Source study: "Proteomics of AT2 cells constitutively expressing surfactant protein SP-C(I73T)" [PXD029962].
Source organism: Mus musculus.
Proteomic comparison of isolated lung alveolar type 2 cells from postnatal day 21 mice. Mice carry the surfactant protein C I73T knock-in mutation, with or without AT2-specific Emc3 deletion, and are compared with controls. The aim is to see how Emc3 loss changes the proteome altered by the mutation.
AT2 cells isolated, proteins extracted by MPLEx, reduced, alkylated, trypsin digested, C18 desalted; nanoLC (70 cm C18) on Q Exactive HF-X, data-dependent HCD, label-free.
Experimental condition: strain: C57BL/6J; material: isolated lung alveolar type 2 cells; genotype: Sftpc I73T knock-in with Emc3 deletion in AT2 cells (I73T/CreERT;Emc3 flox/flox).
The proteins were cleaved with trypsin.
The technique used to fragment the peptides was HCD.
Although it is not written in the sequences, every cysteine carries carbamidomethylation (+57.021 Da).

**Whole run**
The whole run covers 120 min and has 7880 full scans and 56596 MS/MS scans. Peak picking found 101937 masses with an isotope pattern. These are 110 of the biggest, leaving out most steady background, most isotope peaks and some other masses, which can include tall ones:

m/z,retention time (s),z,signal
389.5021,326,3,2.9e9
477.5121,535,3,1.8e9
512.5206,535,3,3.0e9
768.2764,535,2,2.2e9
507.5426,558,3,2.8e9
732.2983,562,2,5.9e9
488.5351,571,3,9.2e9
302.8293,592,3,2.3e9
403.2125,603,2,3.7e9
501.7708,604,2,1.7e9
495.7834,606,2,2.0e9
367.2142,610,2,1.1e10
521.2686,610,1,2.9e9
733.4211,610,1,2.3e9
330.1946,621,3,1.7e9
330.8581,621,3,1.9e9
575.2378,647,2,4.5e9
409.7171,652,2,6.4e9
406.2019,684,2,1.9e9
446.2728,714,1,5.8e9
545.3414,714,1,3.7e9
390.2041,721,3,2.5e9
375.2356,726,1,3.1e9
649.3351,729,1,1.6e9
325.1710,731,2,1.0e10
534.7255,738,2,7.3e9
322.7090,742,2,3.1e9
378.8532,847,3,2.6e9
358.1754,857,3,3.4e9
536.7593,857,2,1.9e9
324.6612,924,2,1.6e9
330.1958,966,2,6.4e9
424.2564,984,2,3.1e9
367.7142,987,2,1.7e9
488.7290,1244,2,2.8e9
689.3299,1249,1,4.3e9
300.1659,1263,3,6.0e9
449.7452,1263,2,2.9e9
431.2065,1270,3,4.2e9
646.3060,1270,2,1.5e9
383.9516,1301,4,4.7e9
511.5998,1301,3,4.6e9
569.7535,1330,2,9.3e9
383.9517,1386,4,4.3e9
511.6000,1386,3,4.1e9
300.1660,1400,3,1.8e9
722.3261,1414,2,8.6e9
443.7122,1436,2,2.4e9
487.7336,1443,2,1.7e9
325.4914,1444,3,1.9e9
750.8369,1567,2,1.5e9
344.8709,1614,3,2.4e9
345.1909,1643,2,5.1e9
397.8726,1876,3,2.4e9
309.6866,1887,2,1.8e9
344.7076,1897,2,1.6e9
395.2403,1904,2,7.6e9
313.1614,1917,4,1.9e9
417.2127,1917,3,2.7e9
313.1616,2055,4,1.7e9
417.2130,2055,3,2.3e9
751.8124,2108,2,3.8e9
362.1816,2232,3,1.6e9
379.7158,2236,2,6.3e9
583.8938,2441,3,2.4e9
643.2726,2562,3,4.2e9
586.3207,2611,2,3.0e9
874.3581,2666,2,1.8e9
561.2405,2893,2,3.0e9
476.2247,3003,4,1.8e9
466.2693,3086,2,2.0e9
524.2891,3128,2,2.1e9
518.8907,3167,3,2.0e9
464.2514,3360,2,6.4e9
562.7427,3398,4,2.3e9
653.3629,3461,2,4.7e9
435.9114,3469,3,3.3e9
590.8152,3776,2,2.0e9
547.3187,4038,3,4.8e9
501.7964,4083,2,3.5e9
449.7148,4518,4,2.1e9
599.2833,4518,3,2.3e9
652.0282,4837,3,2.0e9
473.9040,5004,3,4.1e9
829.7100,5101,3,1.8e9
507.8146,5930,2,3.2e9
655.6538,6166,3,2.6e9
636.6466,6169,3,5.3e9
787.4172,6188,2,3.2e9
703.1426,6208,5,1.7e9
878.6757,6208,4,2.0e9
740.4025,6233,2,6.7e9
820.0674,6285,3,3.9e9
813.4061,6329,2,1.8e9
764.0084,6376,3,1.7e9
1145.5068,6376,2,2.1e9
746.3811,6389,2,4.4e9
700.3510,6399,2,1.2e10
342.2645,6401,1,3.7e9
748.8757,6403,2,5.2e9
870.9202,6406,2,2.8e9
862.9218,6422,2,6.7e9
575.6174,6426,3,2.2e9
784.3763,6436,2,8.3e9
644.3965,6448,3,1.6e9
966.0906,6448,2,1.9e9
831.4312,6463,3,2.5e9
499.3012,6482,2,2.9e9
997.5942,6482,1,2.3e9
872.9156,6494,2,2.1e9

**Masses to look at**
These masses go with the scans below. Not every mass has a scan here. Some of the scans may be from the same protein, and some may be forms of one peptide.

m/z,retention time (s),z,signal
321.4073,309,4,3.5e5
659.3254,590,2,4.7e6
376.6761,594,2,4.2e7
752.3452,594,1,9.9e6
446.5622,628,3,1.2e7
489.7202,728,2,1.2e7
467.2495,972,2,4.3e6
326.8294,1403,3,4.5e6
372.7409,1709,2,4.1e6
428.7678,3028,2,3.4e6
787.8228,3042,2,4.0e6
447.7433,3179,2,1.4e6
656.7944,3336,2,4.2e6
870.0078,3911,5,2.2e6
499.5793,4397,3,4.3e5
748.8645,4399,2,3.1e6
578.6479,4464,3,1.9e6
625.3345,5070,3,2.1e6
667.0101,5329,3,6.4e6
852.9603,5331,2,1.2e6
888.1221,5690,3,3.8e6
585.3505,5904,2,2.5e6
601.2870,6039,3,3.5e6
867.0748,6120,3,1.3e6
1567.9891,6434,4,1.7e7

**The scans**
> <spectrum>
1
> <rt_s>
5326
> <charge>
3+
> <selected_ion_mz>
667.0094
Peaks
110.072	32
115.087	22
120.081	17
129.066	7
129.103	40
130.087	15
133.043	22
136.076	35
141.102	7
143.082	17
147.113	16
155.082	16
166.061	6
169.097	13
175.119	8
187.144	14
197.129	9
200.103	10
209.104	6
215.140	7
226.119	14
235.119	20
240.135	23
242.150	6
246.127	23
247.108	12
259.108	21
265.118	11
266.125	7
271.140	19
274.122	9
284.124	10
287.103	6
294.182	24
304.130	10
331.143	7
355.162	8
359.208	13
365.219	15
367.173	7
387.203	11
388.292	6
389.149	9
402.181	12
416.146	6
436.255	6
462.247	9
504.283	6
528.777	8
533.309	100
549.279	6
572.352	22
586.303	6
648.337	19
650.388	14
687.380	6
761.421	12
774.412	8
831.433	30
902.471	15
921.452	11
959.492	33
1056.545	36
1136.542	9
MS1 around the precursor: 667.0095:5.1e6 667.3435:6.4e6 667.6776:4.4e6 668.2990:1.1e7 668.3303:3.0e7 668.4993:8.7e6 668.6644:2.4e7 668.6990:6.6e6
Identified fragments:
| m/z | ion |
|---|---|
| 533.31 | y5 |
| 129.10 | y1-H2O |
| 110.07 | H immonium |
| 294.18 | y2 |
| 240.14 | internal PAA |
| 133.04 | C(cam) immonium |
| 115.09 | a2 |
| 271.14 | b3 |
| 648.34 | y6 |
| 143.08 | b2 |
| 120.08 | F immonium |
| 147.11 | y1 |
| 365.22 | y3 |
| 130.09 | y1-NH3 |
| 402.18 | internal GACL |
| 761.42 | y7 |
| 921.45 | y8 |
| 387.20 | internal PAAF |
| 284.12 | internal DPA |
| 1136.54 | y11 |
| 389.15 | internal CLD |
| 355.16 | internal DPAA |
| 266.13 | internal GAH |
| 367.17 | internal GAHT |
| 436.26 | y4 |
| 242.15 | internal IGA |
ID: AAQIGAHTLSGACLDPAAFK (secure)
From: Electron transfer flavoprotein-ubiquinone oxidoreductase, mitochondrial (Etfdh, Q921G7)

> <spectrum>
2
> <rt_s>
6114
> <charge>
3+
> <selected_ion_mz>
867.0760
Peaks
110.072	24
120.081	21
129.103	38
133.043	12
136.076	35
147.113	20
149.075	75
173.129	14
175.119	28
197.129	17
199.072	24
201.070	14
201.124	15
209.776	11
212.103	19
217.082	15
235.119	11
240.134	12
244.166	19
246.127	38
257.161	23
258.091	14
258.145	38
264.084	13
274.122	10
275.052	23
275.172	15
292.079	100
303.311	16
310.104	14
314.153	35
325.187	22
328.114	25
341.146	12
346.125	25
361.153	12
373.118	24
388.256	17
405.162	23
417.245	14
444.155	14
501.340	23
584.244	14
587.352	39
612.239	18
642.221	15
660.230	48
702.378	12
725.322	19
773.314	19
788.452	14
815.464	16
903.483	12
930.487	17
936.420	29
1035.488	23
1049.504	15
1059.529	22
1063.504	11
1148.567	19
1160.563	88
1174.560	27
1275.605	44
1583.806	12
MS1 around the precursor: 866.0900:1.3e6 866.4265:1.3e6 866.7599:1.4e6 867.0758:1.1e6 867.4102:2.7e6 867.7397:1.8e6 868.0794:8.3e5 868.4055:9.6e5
Identified fragments:
| m/z | ion |
|---|---|
| 292.08 | b2 |
| 1160.56 | y10 |
| 660.23 | internal PCDATD |
| 129.10 | y1-H2O |
| 258.15 | y2-NH3 |
| 373.12 | internal PCD |
| 110.07 | H immonium |
| 501.34 | y4 |
| 257.16 | y2-H2O |
| 405.16 | b3 |
| 325.19 | internal PNL |
| 147.11 | y1 |
| 388.26 | y3 |
| 275.17 | y2 |
| 444.16 | internal PCDA |
| 788.45 | y7 |
| 264.08 | a2 |
| 133.04 | C(cam) immonium |
| 903.48 | y8 |
| 1583.81 | y14 |
| 361.15 | internal CLS |
| 1063.50 | y9 |
ID: MCLSSNGEHPNLVPCDATDLLQK (secure)
From: Polypeptide N-acetylgalactosaminyltransferase 3 (Galnt3, P70419)

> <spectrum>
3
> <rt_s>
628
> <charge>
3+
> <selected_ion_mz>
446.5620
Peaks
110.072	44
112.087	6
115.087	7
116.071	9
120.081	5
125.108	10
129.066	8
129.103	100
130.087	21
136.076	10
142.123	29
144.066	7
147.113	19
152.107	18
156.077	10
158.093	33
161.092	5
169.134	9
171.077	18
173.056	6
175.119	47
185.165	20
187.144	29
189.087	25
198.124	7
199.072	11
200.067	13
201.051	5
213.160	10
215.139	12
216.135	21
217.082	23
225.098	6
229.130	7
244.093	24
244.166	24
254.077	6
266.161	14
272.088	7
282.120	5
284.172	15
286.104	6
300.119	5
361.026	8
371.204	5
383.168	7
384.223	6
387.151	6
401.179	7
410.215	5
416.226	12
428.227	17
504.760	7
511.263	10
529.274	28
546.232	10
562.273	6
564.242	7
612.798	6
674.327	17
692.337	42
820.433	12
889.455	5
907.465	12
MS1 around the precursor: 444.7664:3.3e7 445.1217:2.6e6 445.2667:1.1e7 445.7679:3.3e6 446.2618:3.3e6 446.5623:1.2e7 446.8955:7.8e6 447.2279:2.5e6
Identified fragments:
| m/z | ion |
|---|---|
| 129.10 | y1-H2O |
| 110.07 | H immonium |
| 692.34 | y6 |
| 187.14 | a2 |
| 529.27 | y5 |
| 130.09 | y1-NH3 |
| 147.11 | y1 |
| 428.23 | y4 |
| 674.33 | y6-H2O |
| 284.17 | y2 |
| 266.16 | y2-H2O |
| 215.14 | b2 |
| 820.43 | y7 |
| 907.47 | y8 |
| 511.26 | y5-H2O |
| 136.08 | Y immonium |
| 504.76 | y9²⁺ |
| 383.17 | internal TGSH |
| 562.27 | y10²⁺ |
| 612.80 | y11²⁺ |
| 410.22 | y4-H2O |
| 371.20 | y3 |
| 282.12 | internal GSH |
| 889.46 | y8-H2O |
ID: LTDTSKYTGSHK (secure)
From: Tubulin polymerization-promoting protein family member 3 (Tppp3, Q9CRB6)

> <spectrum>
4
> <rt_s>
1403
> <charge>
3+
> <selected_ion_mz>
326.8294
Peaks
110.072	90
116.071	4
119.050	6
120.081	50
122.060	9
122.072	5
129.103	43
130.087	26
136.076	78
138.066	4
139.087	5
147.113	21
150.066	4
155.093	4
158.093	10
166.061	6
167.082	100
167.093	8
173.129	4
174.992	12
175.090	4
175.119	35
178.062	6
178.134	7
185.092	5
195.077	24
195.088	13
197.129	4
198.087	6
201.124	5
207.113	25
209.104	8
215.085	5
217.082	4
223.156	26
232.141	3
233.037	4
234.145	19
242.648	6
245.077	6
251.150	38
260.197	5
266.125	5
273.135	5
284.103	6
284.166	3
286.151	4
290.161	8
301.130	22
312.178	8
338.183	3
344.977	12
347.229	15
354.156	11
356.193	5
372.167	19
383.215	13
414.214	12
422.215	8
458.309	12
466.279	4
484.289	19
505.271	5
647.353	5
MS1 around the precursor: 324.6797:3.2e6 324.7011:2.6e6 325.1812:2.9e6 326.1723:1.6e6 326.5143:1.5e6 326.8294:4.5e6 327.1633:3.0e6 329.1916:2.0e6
Identified fragments:
| m/z | ion |
|---|---|
| 110.07 | H immonium |
| 136.08 | Y immonium |
| 129.10 | y1-H2O |
| 130.09 | y1-NH3 |
| 147.11 | y1 |
| 234.15 | y2 |
| 372.17 | internal AYH |
| 484.29 | y4 |
| 347.23 | y3 |
| 414.21 | internal YHL |
| 242.65 | y4²⁺ |
| 647.35 | y5 |
| 466.28 | y4-H2O |
| 338.18 | internal HLS |
ID: EMAYHLSK (secure)
From: 11-beta-hydroxysteroid dehydrogenase 1 (Hsd11b1, P50172)

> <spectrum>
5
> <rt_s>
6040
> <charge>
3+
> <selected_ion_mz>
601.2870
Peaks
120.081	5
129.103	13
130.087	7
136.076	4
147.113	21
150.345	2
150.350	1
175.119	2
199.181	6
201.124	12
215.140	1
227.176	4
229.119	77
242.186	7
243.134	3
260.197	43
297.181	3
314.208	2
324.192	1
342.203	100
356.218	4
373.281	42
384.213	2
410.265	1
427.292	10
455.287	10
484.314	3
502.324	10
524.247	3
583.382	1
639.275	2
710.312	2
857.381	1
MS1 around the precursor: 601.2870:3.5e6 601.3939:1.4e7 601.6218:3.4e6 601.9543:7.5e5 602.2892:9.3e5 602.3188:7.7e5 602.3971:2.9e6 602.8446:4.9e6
Identified fragments:
| m/z | ion |
|---|---|
| 120.08 | F immonium |
| 136.08 | Y immonium |
| 524.25 | y4 |
| 710.31 | y6 |
| 639.28 | y5 |
| 175.12 | y1 |
| 857.38 | y7 |
ID: APVQTGEVYFADSFDR (uncertain)

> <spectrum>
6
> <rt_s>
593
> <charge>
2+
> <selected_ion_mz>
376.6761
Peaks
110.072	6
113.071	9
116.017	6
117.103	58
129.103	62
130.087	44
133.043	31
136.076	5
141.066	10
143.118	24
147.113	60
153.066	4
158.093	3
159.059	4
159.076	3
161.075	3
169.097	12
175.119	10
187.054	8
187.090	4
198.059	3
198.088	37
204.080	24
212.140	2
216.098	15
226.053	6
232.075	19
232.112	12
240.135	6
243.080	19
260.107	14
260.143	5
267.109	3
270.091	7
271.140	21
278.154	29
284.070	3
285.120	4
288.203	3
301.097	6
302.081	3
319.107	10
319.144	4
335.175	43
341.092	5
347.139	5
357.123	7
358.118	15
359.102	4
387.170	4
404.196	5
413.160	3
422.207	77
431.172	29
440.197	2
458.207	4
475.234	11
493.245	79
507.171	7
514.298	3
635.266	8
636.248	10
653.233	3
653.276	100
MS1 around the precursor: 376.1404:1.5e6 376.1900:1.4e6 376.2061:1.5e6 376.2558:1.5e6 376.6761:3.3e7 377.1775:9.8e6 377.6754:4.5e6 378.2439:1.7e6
Identified fragments:
| m/z | ion |
|---|---|
| 653.28 | y6 |
| 493.25 | y5 |
| 422.21 | y4 |
| 129.10 | y1-H2O |
| 147.11 | y1 |
| 130.09 | y1-NH3 |
| 335.18 | y3 |
| 198.09 | internal ASG-H2O |
| 133.04 | C(cam) immonium |
| 278.15 | y2 |
| 204.08 | internal CA-CO |
| 232.08 | internal CA |
| 216.10 | internal ASG |
| 260.11 | b2 |
| 232.11 | a2 |
| 475.23 | y5-H2O |
| 319.11 | internal CAS |
| 636.25 | y6-NH3 |
| 141.07 | internal AS-H2O |
| 635.27 | y6-H2O |
| 301.10 | internal CAS-H2O |
| 404.20 | y4-H2O |
| 260.14 | y2-H2O |
| 347.14 | internal ASGM |
| 159.08 | internal AS |
ID: VCASGMK (secure)
From: Acetyl-CoA acetyltransferase, mitochondrial (Acat1, Q8QZT1)

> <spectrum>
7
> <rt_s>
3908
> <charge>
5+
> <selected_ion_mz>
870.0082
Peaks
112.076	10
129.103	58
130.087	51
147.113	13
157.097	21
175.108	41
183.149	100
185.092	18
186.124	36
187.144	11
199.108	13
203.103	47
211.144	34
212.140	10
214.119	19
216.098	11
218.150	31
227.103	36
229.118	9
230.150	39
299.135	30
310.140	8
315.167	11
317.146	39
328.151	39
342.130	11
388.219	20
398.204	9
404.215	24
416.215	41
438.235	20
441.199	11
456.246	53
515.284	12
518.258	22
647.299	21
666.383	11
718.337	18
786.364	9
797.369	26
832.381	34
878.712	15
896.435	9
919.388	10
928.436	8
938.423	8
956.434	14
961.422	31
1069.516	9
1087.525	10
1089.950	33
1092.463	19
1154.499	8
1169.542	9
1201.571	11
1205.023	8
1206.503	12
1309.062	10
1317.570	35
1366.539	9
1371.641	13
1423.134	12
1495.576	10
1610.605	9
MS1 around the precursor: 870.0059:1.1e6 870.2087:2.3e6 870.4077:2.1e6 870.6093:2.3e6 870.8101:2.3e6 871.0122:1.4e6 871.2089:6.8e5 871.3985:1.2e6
Identified fragments:
| m/z | ion |
|---|---|
| 183.15 | internal IP-CO |
| 129.10 | y1-H2O |
| 456.25 | internal PETK |
| 130.09 | y1-NH3 |
| 203.10 | b2 |
| 175.11 | a2 |
| 416.22 | b4 |
| 328.15 | internal PET |
| 230.15 | internal TK |
| 317.15 | b3 |
| 186.12 | internal NV-CO |
| 227.10 | internal PE |
| 1317.57 | y23²⁺ |
| 832.38 | y8 |
| 211.14 | internal IP |
| 1089.95 | y19²⁺ |
| 961.42 | y9 |
| 218.15 | y2 |
| 299.14 | b3-H2O |
| 404.22 | y4 |
| 518.26 | y5 |
| 647.30 | y6 |
| 388.22 | a4 |
| 214.12 | internal NV |
| 1092.46 | y10 |
| 718.34 | y7 |
| 185.09 | b2-H2O |
| 878.71 | y23³⁺ |
| 199.11 | internal PE-CO |
| 147.11 | y1 |
| 1371.64 | b13-H2O |
| 1206.50 | y11 |
| 515.28 | b5 |
| 315.17 | internal TNV |
| 441.20 | internal PEDV |
| 1201.57 | b11 |
| 666.38 | internal PIPETK |
| 216.10 | internal TN |
| 342.13 | internal PED |
| 919.39 | y16²⁺ |
| 1309.06 | y23-NH3²⁺ |
| 212.14 | internal TK-H2O |
| 1495.58 | y13 |
| 1610.61 | y14 |
| 229.12 | internal VE |
| 1366.54 | y12 |
| 398.20 | b4-H2O |
| 310.14 | internal PET-H2O |
ID: TTNVVEENKDASTIPIPETKPEDVKDECNMENAENGEAK (secure)
From: High mobility group nucleosome-binding domain-containing protein 5 (Hmgn5, Q9JL35)

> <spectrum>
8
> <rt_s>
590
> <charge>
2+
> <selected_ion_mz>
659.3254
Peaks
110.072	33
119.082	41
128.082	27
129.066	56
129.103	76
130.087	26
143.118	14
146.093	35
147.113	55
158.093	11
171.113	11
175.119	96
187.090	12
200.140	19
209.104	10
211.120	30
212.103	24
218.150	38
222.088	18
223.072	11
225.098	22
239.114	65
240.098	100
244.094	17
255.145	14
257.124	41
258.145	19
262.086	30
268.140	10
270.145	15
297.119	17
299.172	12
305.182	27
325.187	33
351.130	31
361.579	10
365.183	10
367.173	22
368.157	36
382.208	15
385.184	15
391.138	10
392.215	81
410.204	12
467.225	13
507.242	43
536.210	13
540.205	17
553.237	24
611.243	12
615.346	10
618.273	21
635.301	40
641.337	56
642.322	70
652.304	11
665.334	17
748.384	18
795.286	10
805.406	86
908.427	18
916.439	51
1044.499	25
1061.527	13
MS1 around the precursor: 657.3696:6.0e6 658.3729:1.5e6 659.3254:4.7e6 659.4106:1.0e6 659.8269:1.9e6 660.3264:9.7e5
Identified fragments:
| m/z | ion |
|---|---|
| 240.10 | b2-NH3 |
| 805.41 | y8 |
| 392.22 | y4 |
| 129.10 | y1-H2O |
| 239.11 | b2-H2O |
| 147.11 | y1 |
| 916.44 | y9-NH3 |
| 507.24 | y5 |
| 257.12 | b2 |
| 635.30 | y6 |
| 218.15 | y2 |
| 368.16 | b3-NH3 |
| 305.18 | y3 |
| 130.09 | y1-NH3 |
| 1044.50 | y10-NH3 |
| 553.24 | b5-NH3 |
| 367.17 | b3-H2O |
| 618.27 | y6-NH3 |
| 200.14 | y2-H2O |
| 748.38 | y7 |
| 908.43 | b8-H2O |
| 244.09 | internal QD |
| 665.33 | b6-H2O |
| 385.18 | b3 |
| 143.12 | internal GL-CO |
| 1061.53 | y10 |
| 299.17 | internal QGL |
| 171.11 | internal GL |
ID: QQQQGLQDSSAK (secure)
From: Protein POF1B (Pof1b, Q8K4L4)

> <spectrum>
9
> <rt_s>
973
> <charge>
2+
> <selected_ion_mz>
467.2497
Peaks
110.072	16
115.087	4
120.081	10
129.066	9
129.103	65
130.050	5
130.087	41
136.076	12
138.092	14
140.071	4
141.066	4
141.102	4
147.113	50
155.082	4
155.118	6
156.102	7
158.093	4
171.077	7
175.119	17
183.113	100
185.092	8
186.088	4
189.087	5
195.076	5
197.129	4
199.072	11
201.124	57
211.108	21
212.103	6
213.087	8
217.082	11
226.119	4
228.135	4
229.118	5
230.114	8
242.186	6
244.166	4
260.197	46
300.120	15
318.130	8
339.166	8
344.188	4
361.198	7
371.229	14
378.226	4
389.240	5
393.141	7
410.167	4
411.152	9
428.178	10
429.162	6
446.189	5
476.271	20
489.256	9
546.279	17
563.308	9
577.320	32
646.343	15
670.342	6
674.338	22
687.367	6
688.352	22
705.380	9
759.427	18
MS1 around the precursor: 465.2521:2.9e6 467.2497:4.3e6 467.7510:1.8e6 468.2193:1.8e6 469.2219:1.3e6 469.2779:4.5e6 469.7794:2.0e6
Identified fragments:
| m/z | ion |
|---|---|
| 129.10 | y1-H2O |
| 201.12 | a2 |
| 147.11 | y1 |
| 260.20 | y2 |
| 130.09 | y1-NH3 |
| 577.32 | y5 |
| 688.35 | y6-NH3 |
| 211.11 | b2-H2O |
| 476.27 | y4 |
| 300.12 | internal TSE-H2O |
| 371.23 | y3-H2O |
| 705.38 | y6 |
| 318.13 | internal TSE |
| 339.17 | b3-H2O |
| 242.19 | y2-H2O |
| 687.37 | y6-H2O |
| 446.19 | internal QTSE |
| 229.12 | b2 |
| 389.24 | y3 |
| 344.19 | y6-H2O²⁺ |
ID: EVQTSELK (secure)
From: Band 4.1-like protein 2 (Epb41l2, O70318)

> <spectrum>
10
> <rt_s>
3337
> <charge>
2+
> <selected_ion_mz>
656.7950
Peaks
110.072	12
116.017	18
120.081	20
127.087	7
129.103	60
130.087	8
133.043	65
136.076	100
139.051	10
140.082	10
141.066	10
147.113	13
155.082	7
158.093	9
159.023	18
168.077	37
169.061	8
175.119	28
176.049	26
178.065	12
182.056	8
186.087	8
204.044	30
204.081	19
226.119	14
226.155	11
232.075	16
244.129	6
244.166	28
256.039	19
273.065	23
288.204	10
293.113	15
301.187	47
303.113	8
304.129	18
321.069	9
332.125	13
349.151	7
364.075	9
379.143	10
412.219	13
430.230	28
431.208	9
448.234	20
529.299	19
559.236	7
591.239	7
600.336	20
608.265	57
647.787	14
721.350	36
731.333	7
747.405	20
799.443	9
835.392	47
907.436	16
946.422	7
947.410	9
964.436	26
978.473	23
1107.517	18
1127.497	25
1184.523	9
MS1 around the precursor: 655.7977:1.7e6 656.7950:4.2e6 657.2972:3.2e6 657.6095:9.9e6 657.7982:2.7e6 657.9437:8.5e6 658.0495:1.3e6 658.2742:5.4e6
Identified fragments:
| m/z | ion |
|---|---|
| 136.08 | Y immonium |
| 133.04 | C(cam) immonium |
| 608.27 | y4 |
| 835.39 | y6 |
| 168.08 | b2-H2O |
| 721.35 | y5 |
| 175.12 | y1 |
| 964.44 | y7 |
| 1127.50 | y8 |
| 448.23 | y3 |
| 647.79 | prec-H2O²⁺ |
| 332.13 | b3-NH3 |
| 288.20 | y2 |
| 158.09 | a2 |
| 947.41 | y7-NH3 |
| 1184.52 | y9 |
| 431.21 | y3-NH3 |
| 186.09 | b2 |
| 169.06 | b2-NH3 |
| 591.24 | y4-NH3 |
| 349.15 | b3 |
| 946.42 | y7-H2O |
ID: QGYENLCCLR (secure)
From: Protein BUD31 homolog (Bud31, Q6PGH1)

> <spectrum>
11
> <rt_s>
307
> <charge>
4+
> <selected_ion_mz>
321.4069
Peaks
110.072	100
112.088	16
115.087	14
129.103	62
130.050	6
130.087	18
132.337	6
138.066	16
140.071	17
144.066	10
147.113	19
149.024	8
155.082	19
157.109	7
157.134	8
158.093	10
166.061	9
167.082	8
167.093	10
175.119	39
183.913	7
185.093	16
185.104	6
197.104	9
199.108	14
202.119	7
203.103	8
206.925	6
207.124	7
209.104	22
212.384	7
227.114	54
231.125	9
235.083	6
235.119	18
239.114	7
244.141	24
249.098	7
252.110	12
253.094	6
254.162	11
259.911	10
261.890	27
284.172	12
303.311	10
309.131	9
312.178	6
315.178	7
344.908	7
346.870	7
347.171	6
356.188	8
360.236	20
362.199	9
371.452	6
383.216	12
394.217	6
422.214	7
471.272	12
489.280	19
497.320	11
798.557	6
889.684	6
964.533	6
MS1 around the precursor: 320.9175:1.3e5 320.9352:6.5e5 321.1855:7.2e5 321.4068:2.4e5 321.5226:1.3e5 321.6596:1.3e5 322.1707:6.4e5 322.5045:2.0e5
Identified fragments:
| m/z | ion |
|---|---|
| 110.07 | H immonium |
| 175.12 | y1 |
| 360.24 | y3 |
| 489.28 | y4 |
| 112.09 | R-NH3 immonium |
| 471.27 | y4-H2O |
| 158.09 | y1-NH3 |
| 362.20 | y6²⁺ |
| 157.11 | y1-H2O |
ID: EAETEPHEGKR (probable)
From: Protein BUD31 homolog (Bud31, Q6PGH1)

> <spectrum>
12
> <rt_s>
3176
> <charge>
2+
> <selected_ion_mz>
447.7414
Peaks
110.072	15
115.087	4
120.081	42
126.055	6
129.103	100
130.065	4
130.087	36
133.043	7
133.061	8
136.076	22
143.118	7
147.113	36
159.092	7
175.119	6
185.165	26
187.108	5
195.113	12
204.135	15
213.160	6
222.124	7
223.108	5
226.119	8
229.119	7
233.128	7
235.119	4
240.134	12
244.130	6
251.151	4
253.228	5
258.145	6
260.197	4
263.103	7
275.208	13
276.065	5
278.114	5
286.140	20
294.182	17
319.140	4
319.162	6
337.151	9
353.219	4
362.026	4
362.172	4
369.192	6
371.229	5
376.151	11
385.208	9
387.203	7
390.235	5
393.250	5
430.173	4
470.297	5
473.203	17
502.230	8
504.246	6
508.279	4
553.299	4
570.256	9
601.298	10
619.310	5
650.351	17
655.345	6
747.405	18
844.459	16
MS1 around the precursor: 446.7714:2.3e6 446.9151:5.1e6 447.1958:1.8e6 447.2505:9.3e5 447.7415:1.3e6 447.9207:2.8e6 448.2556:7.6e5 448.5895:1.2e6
Identified fragments:
| m/z | ion |
|---|---|
| 129.10 | y1-H2O |
| 120.08 | F immonium |
| 130.09 | y1-NH3 |
| 147.11 | y1 |
| 294.18 | y2 |
| 601.30 | b5 |
| 502.23 | b4 |
| 393.25 | y3 |
ID: QLMEVFK (uncertain); else LCLDVFK (outside chance)
Another sequence also explains some of the peaks.
From: Antithrombin-III (SERPINC1, P41361, Bos taurus), a common contaminant, if the peptide is right
Likely also present: VLDGIPPPYDKK [z=3] - b2 213.16, y2 275.21, b4 385.21, y3 390.24, y4 553.30, y5 650.35, y6 747.41, y7 844.46

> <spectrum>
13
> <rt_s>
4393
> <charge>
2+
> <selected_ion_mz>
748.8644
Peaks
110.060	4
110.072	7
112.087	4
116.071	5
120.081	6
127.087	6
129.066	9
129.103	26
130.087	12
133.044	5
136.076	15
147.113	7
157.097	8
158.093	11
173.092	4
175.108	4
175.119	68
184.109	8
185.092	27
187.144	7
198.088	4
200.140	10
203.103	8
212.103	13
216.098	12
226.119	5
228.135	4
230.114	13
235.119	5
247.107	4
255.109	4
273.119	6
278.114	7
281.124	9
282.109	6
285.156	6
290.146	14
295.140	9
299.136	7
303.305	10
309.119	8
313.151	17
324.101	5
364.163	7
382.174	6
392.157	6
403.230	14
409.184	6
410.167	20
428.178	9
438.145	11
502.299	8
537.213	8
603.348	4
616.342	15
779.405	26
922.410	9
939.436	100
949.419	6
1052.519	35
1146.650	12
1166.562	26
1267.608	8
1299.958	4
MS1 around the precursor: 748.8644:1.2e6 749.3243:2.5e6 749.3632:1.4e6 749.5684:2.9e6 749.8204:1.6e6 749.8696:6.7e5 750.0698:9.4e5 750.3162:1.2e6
Identified fragments:
| m/z | ion |
|---|---|
| 939.44 | y7 |
| 175.12 | y1 |
| 1052.52 | y8 |
| 185.09 | internal TT-H2O |
| 779.41 | y6 |
| 1166.56 | y9 |
| 313.15 | b4-H2O |
| 616.34 | y5 |
| 136.08 | Y immonium |
| 290.15 | y2 |
| 403.23 | y3 |
| 230.11 | b3 |
| 212.10 | b3-H2O |
| 216.10 | internal TN |
| 158.09 | y1-NH3 |
| 438.15 | internal CYN |
| 200.14 | internal NI-CO |
| 428.18 | b5-NH3 |
| 129.07 | b2 |
| 922.41 | y7-NH3 |
| 1267.61 | y10 |
| 502.30 | y4 |
| 203.10 | internal TT |
| 537.21 | internal CYNV |
| 278.11 | internal YN |
| 273.12 | y2-NH3 |
| 324.10 | internal CY |
| 133.04 | C(cam) immonium |
| 112.09 | R-NH3 immonium |
| 175.11 | internal TT-CO |
| 228.14 | internal NI |
| 173.09 | internal AT |
| 198.09 | internal TN-H2O |
ID: GATTNICYNVLDR (secure)
From: Acetyl-coenzyme A synthetase, cytoplasmic (Acss2, Q9QXG4)

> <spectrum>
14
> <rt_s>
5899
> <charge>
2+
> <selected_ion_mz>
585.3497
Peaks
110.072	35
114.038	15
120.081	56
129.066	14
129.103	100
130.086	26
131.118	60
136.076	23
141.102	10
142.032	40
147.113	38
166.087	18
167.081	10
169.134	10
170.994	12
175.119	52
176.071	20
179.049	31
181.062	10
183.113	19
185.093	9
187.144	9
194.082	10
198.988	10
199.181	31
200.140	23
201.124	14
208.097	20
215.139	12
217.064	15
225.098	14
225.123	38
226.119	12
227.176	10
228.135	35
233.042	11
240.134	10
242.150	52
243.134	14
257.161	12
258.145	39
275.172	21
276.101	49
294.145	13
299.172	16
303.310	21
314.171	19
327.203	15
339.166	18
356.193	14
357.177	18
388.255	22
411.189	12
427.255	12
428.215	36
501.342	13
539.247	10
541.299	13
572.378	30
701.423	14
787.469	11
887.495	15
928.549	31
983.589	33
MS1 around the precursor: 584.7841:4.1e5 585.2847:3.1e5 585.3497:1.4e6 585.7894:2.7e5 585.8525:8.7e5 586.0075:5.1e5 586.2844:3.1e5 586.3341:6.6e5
Identified fragments:
| m/z | ion |
|---|---|
| 129.10 | y1-H2O |
| 242.15 | b2 |
| 258.15 | y2-NH3 |
| 225.12 | b2-NH3 |
| 147.11 | y1 |
| 428.22 | internal NLEA |
| 928.55 | y8 |
| 572.38 | y5 |
| 130.09 | y1-NH3 |
| 388.26 | y3 |
| 275.17 | y2 |
| 314.17 | internal LEA |
| 339.17 | b3-NH3 |
| 357.18 | internal NLE |
| 356.19 | b3 |
| 701.42 | y6 |
| 501.34 | y4 |
| 427.26 | internal LEAL |
| 257.16 | y2-H2O |
ID: IQNLEALLQK (secure)
From: Early endosome antigen 1 (Eea1, Q8BL66)

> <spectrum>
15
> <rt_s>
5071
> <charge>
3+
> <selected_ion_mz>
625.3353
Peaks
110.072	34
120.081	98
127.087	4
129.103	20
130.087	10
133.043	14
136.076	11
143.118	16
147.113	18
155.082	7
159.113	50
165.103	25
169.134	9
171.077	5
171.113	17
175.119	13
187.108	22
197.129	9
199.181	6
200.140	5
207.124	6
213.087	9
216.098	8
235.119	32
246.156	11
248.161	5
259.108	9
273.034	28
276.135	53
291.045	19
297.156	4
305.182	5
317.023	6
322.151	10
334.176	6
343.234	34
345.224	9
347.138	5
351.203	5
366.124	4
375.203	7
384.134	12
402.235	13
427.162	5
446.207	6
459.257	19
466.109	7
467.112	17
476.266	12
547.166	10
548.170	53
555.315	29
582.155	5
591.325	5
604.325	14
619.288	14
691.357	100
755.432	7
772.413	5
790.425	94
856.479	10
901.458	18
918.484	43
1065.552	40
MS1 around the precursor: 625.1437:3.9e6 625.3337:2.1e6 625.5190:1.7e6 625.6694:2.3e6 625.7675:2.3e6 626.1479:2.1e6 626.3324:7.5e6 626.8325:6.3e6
Identified fragments:
| m/z | ion |
|---|---|
| 343.23 | y3 |
| 110.07 | H immonium |
| 555.32 | y5 |
| 129.10 | y1-H2O |
| 147.11 | y1 |
| 171.11 | b2 |
| 143.12 | a2 |
| 133.04 | C(cam) immonium |
| 130.09 | y1-NH3 |
| 856.48 | y8 |
| 755.43 | y7 |
| 591.33 | b6 |
ID: VAVPHSPGLCTSLPDPVK (probable)
From: Endosome/lysosome-associated apoptosis and autophagy regulator 1 (Elapor1, A2AFS3)
Likely also present: SVFQVSQMVAR [z=2] - y1 175.12, b2 187.11, y2 246.16, b3 334.18, y3 345.22, y4 476.27, y5 604.33, y6 691.36, y7 790.43, y8 918.48, y9 1065.55

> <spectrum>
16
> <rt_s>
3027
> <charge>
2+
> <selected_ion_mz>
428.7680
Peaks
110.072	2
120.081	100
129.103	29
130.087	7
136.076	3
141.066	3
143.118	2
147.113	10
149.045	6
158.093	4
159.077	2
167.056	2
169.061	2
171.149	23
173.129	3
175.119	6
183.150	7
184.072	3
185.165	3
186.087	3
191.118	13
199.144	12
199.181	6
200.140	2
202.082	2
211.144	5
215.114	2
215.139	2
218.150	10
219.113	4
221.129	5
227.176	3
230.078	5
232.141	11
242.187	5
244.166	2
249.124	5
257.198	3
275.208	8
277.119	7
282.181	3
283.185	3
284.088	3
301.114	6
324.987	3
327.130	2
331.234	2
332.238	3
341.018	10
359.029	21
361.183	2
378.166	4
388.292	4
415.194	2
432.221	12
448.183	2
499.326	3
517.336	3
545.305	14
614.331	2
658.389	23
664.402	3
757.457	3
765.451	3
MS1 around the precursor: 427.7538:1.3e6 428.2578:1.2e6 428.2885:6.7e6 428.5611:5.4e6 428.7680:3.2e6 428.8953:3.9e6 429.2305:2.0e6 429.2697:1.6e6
Identified fragments:
| m/z | ion |
|---|---|
| 658.39 | y6 |
| 171.15 | a2 |
| 545.31 | y5 |
| 199.14 | b2 |
| 432.22 | y4 |
| 232.14 | y2 |
| 175.12 | y1 |
| 158.09 | y1-NH3 |
| 664.40 | b7-H2O |
| 757.46 | y7 |
| 361.18 | y3 |
| 215.11 | y2-NH3 |
| 415.19 | y4-NH3 |
ID: VVLLAEGR (secure)
From: S-adenosylhomocysteine hydrolase-like protein 1 (Ahcyl1, Q80SW1) (or a close relative)

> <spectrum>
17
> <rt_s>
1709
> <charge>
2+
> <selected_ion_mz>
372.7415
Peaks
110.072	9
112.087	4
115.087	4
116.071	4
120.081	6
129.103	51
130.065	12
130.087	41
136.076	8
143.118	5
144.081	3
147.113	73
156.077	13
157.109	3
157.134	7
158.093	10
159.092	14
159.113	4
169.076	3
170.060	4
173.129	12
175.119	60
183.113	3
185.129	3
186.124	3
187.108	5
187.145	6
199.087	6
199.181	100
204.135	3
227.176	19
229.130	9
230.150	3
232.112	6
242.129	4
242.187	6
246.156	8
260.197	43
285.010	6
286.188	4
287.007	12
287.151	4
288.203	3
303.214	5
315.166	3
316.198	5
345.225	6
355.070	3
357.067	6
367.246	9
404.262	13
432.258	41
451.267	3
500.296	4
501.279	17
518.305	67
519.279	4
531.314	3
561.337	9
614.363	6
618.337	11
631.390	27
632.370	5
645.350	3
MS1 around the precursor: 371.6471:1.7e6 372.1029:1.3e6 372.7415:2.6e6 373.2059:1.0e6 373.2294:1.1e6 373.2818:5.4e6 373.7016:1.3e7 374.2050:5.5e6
Identified fragments: none made
ID: no confident match

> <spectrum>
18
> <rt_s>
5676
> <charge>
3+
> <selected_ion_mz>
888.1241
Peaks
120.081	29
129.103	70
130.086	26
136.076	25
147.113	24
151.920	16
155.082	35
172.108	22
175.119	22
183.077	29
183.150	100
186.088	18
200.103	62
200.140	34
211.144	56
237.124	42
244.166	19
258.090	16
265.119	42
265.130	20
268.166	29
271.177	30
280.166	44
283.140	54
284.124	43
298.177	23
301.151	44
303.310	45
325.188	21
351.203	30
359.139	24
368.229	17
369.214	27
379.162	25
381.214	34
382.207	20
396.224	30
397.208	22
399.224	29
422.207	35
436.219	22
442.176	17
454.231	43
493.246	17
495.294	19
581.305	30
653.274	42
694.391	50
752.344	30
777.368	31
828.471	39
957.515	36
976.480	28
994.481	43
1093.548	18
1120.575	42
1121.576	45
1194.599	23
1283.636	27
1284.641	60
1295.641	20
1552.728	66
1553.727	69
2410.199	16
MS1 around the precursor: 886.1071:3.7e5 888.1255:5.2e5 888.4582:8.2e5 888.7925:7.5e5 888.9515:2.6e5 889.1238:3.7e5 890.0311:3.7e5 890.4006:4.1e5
Compared with scan 6, the neutral mass is about 1910.01 Da heavier. The peaks in common include scan 6's y1, y4, y5 and y6.
Identified fragments:
| m/z | ion |
|---|---|
| 129.10 | y1-H2O |
| 1553.73 | y14 13C |
| 1552.73 | y14 |
| 200.10 | b2 |
| 283.14 | b3-H2O |
| 694.39 | b8-H2O |
| 301.15 | b3 |
| 280.17 | internal PIS-H2O |
| 454.23 | b5-NH3 |
| 994.48 | y9 |
| 284.12 | b3-NH3 |
| 653.27 | y6 |
| 422.21 | y4 |
| 396.22 | b4-H2O |
| 581.31 | b7-H2O |
| 752.34 | y7 |
| 183.08 | b2-NH3 |
| 268.17 | internal GLP |
| 399.22 | internal PIST |
| 976.48 | y9-H2O |
| 130.09 | y1-NH3 |
| 147.11 | y1 |
| 359.14 | internal TPC |
| 1194.60 | y11 |
| 298.18 | internal PIS |
| 172.11 | a2 |
| 397.21 | b4-NH3 |
| 1295.64 | y12 |
| 1093.55 | y10 |
| 186.09 | internal GAG |
| 493.25 | y5 |
ID: QATLGAGLPISTPCTTVNKVCASGMK (probable)
From: Acetyl-CoA acetyltransferase, mitochondrial (Acat1, Q8QZT1)

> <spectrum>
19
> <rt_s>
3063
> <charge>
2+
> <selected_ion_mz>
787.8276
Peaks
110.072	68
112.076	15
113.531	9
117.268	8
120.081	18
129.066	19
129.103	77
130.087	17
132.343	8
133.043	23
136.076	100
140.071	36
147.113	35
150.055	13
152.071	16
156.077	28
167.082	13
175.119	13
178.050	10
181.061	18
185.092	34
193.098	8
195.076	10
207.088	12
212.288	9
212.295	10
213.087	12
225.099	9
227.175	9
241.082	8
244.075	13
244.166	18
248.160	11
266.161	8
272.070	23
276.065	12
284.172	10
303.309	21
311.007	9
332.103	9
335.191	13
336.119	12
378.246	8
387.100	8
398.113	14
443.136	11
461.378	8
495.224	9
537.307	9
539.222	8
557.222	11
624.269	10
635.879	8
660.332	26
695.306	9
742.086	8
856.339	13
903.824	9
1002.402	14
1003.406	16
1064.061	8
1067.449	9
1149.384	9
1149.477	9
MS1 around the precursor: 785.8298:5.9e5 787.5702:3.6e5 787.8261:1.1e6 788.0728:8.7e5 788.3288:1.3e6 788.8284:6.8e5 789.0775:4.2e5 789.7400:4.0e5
Identified fragments:
| m/z | ion |
|---|---|
| 129.10 | y1-H2O |
| 147.11 | y1 |
| 133.04 | C(cam) immonium |
| 272.07 | b2-NH3 |
| 120.08 | F immonium |
| 130.09 | y1-NH3 |
| 1003.41 | y8 13C |
| 1002.40 | y8 |
| 335.19 | y3 |
| 248.16 | y2 |
| 443.14 | b4-NH3 |
| 624.27 | y5 |
| 695.31 | y6 |
| 495.22 | y4 |
ID: QCGNIFCAECSTK (secure)
From: Early endosome antigen 1 (Eea1, Q8BL66)

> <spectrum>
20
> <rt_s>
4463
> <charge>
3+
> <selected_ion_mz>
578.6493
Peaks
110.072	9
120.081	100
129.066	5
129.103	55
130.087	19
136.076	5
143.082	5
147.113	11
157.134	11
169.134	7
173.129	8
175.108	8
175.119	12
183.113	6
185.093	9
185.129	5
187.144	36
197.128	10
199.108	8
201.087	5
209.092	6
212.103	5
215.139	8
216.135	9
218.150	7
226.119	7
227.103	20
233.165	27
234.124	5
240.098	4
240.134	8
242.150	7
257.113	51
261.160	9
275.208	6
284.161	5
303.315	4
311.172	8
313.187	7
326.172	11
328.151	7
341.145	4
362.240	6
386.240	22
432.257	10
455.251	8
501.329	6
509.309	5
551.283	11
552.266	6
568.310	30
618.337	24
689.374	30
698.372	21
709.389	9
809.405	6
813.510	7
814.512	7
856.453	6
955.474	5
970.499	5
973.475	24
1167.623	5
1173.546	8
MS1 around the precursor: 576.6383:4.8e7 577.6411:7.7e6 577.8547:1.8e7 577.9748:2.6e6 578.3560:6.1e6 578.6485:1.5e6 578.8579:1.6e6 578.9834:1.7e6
Identified fragments:
| m/z | ion |
|---|---|
| 120.08 | F immonium |
| 129.10 | y1-H2O |
| 568.31 | b5 |
| 130.09 | y1-NH3 |
| 326.17 | internal PEV |
| 147.11 | y1 |
| 551.28 | b5-NH3 |
| 709.39 | y6 |
| 311.17 | internal PVN |
| 226.12 | b2-NH3 |
| 275.21 | y2 |
| 362.24 | y3 |
| 856.45 | y7 |
| 509.31 | y4 |
| 970.50 | y8 |
| 341.15 | internal NPE |
ID: KNPEVPVNFAEFSKK (secure)
From: High mobility group protein B3 (Hmgb3, O54879)

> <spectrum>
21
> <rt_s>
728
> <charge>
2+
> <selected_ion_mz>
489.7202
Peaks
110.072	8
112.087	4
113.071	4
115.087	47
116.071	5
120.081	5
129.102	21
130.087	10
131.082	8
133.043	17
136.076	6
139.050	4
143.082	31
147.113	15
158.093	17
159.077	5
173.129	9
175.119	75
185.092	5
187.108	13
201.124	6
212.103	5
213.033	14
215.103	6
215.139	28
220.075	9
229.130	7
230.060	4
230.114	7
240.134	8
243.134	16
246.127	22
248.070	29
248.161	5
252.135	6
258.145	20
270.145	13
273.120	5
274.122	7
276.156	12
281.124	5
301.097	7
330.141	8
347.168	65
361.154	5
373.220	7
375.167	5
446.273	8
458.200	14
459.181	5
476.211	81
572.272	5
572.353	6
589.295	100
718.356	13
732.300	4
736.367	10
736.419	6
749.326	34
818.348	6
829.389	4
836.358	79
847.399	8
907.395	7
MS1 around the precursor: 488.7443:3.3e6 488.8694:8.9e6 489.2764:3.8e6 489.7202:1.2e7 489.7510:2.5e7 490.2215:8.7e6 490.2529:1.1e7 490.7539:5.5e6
Identified fragments:
| m/z | ion |
|---|---|
| 589.30 | y5 |
| 476.21 | y4 |
| 836.36 | y7 |
| 175.12 | y1 |
| 347.17 | y3 |
| 115.09 | a2 |
| 749.33 | y6 |
| 143.08 | b2 |
| 248.07 | internal SC |
| 215.14 | internal LE-CO |
| 246.13 | internal CL-CO |
| 158.09 | y1-NH3 |
| 133.04 | C(cam) immonium |
| 243.13 | internal LE |
| 458.20 | y4-H2O |
| 220.08 | internal SC-CO |
| 330.14 | y3-NH3 |
| 131.08 | internal AS-CO |
| 274.12 | internal CL |
| 230.11 | b3 |
| 907.40 | y8 |
| 818.35 | y7-H2O |
| 361.15 | internal SCL |
| 375.17 | y6²⁺ |
| 159.08 | internal AS |
| 212.10 | b3-H2O |
| 459.18 | y4-NH3 |
| 273.12 | y2-NH3 |
| 572.27 | y5-NH3 |
| 230.06 | internal SC-H2O |
| 112.09 | R-NH3 immonium |
| 732.30 | y6-NH3 |
ID: AASCLEGDR (secure)
From: 6-phosphogluconolactonase (Pgls, Q9CQ60)

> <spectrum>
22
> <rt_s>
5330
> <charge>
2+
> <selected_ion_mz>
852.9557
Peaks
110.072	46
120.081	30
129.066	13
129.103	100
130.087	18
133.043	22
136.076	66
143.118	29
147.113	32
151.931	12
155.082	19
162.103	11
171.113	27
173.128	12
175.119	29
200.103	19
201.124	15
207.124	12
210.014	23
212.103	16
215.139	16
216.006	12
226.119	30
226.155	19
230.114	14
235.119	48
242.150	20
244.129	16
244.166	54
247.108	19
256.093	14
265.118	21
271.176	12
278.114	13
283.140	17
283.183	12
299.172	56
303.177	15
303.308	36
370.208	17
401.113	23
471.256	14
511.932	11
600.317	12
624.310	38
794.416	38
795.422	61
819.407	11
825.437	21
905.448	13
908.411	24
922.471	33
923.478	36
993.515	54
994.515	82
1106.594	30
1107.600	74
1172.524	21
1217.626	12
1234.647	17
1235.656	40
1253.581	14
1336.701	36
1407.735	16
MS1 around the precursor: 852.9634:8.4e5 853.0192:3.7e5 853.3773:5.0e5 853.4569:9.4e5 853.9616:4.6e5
Identified fragments:
| m/z | ion |
|---|---|
| 136.08 | Y immonium |
| 299.17 | b3 |
| 993.52 | y10 |
| 794.42 | y8 |
| 624.31 | y6 |
| 923.48 | y9 13C |
| 922.47 | y9 |
| 1106.59 | y11 |
| 143.12 | a2 |
| 175.12 | y1 |
| 171.11 | b2 |
| 1234.65 | y12 |
| 370.21 | b4 |
| 212.10 | internal TGA-H2O |
| 303.18 | y3 |
| 471.26 | b5 |
| 230.11 | internal TGA |
| 905.45 | y9-NH3 |
| 271.18 | a3 |
| 1217.63 | y12-NH3 |
ID: GLQATQLAQGLGYTGAR (secure)
From: Thiosulfate sulfurtransferase (rhodanese)-like domain containing 1 (Tstd1, E9PY03)

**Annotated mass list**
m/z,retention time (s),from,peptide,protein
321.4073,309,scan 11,EAETEPHEGKR,Bud31
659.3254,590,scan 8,QQQQGLQDSSAK,Pof1b
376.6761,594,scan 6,VCASGMK,Acat1
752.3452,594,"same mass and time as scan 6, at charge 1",VCASGMK,Acat1
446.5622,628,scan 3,LTDTSKYTGSHK,Tppp3
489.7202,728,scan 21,AASCLEGDR,Pgls
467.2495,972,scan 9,EVQTSELK,Epb41l2
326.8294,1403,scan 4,EMAYHLSK,Hsd11b1
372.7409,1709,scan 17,unknown,-
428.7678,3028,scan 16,VVLLAEGR,Ahcyl1 (or a close relative)
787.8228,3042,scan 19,QCGNIFCAECSTK,Eea1
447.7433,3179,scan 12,QLMEVFK (only a guess),"SERPINC1 of Bos taurus, a contaminant, if the peptide is right"
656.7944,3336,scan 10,QGYENLCCLR,Bud31
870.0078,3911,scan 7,TTNVVEENKDASTIPIPETKPEDVKDECNMENAENGEAK,Hmgn5
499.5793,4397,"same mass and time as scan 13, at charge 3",GATTNICYNVLDR,Acss2
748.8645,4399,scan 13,GATTNICYNVLDR,Acss2
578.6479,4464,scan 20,KNPEVPVNFAEFSKK,Hmgb3
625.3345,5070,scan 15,VAVPHSPGLCTSLPDPVK,Elapor1
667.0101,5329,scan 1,AAQIGAHTLSGACLDPAAFK,Etfdh
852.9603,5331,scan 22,GLQATQLAQGLGYTGAR,Tstd1
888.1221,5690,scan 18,QATLGAGLPISTPCTTVNKVCASGMK,Acat1
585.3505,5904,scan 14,IQNLEALLQK,Eea1
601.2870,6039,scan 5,APVQTGEVYFADSFDR (only a guess),-
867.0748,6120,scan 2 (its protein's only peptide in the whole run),MCLSSNGEHPNLVPCDATDLLQK,Galnt3 (rests on one peptide)
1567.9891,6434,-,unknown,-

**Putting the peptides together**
- Scans 6 and 18: 2 peptides of Acetyl-CoA acetyltransferase, mitochondrial (Acat1, Q8QZT1). These scans cover residues 103-128 of its 424 residues.
- Scans 10 and 11: 2 peptides of Protein BUD31 homolog (Bud31, Q6PGH1). These scans cover residues 31-41 and 95-104 of its 144 residues.
- Scans 14 and 19: 2 peptides of Early endosome antigen 1 (Eea1, Q8BL66). These scans cover residues 525-534 and 1376-1388 of its 1411 residues.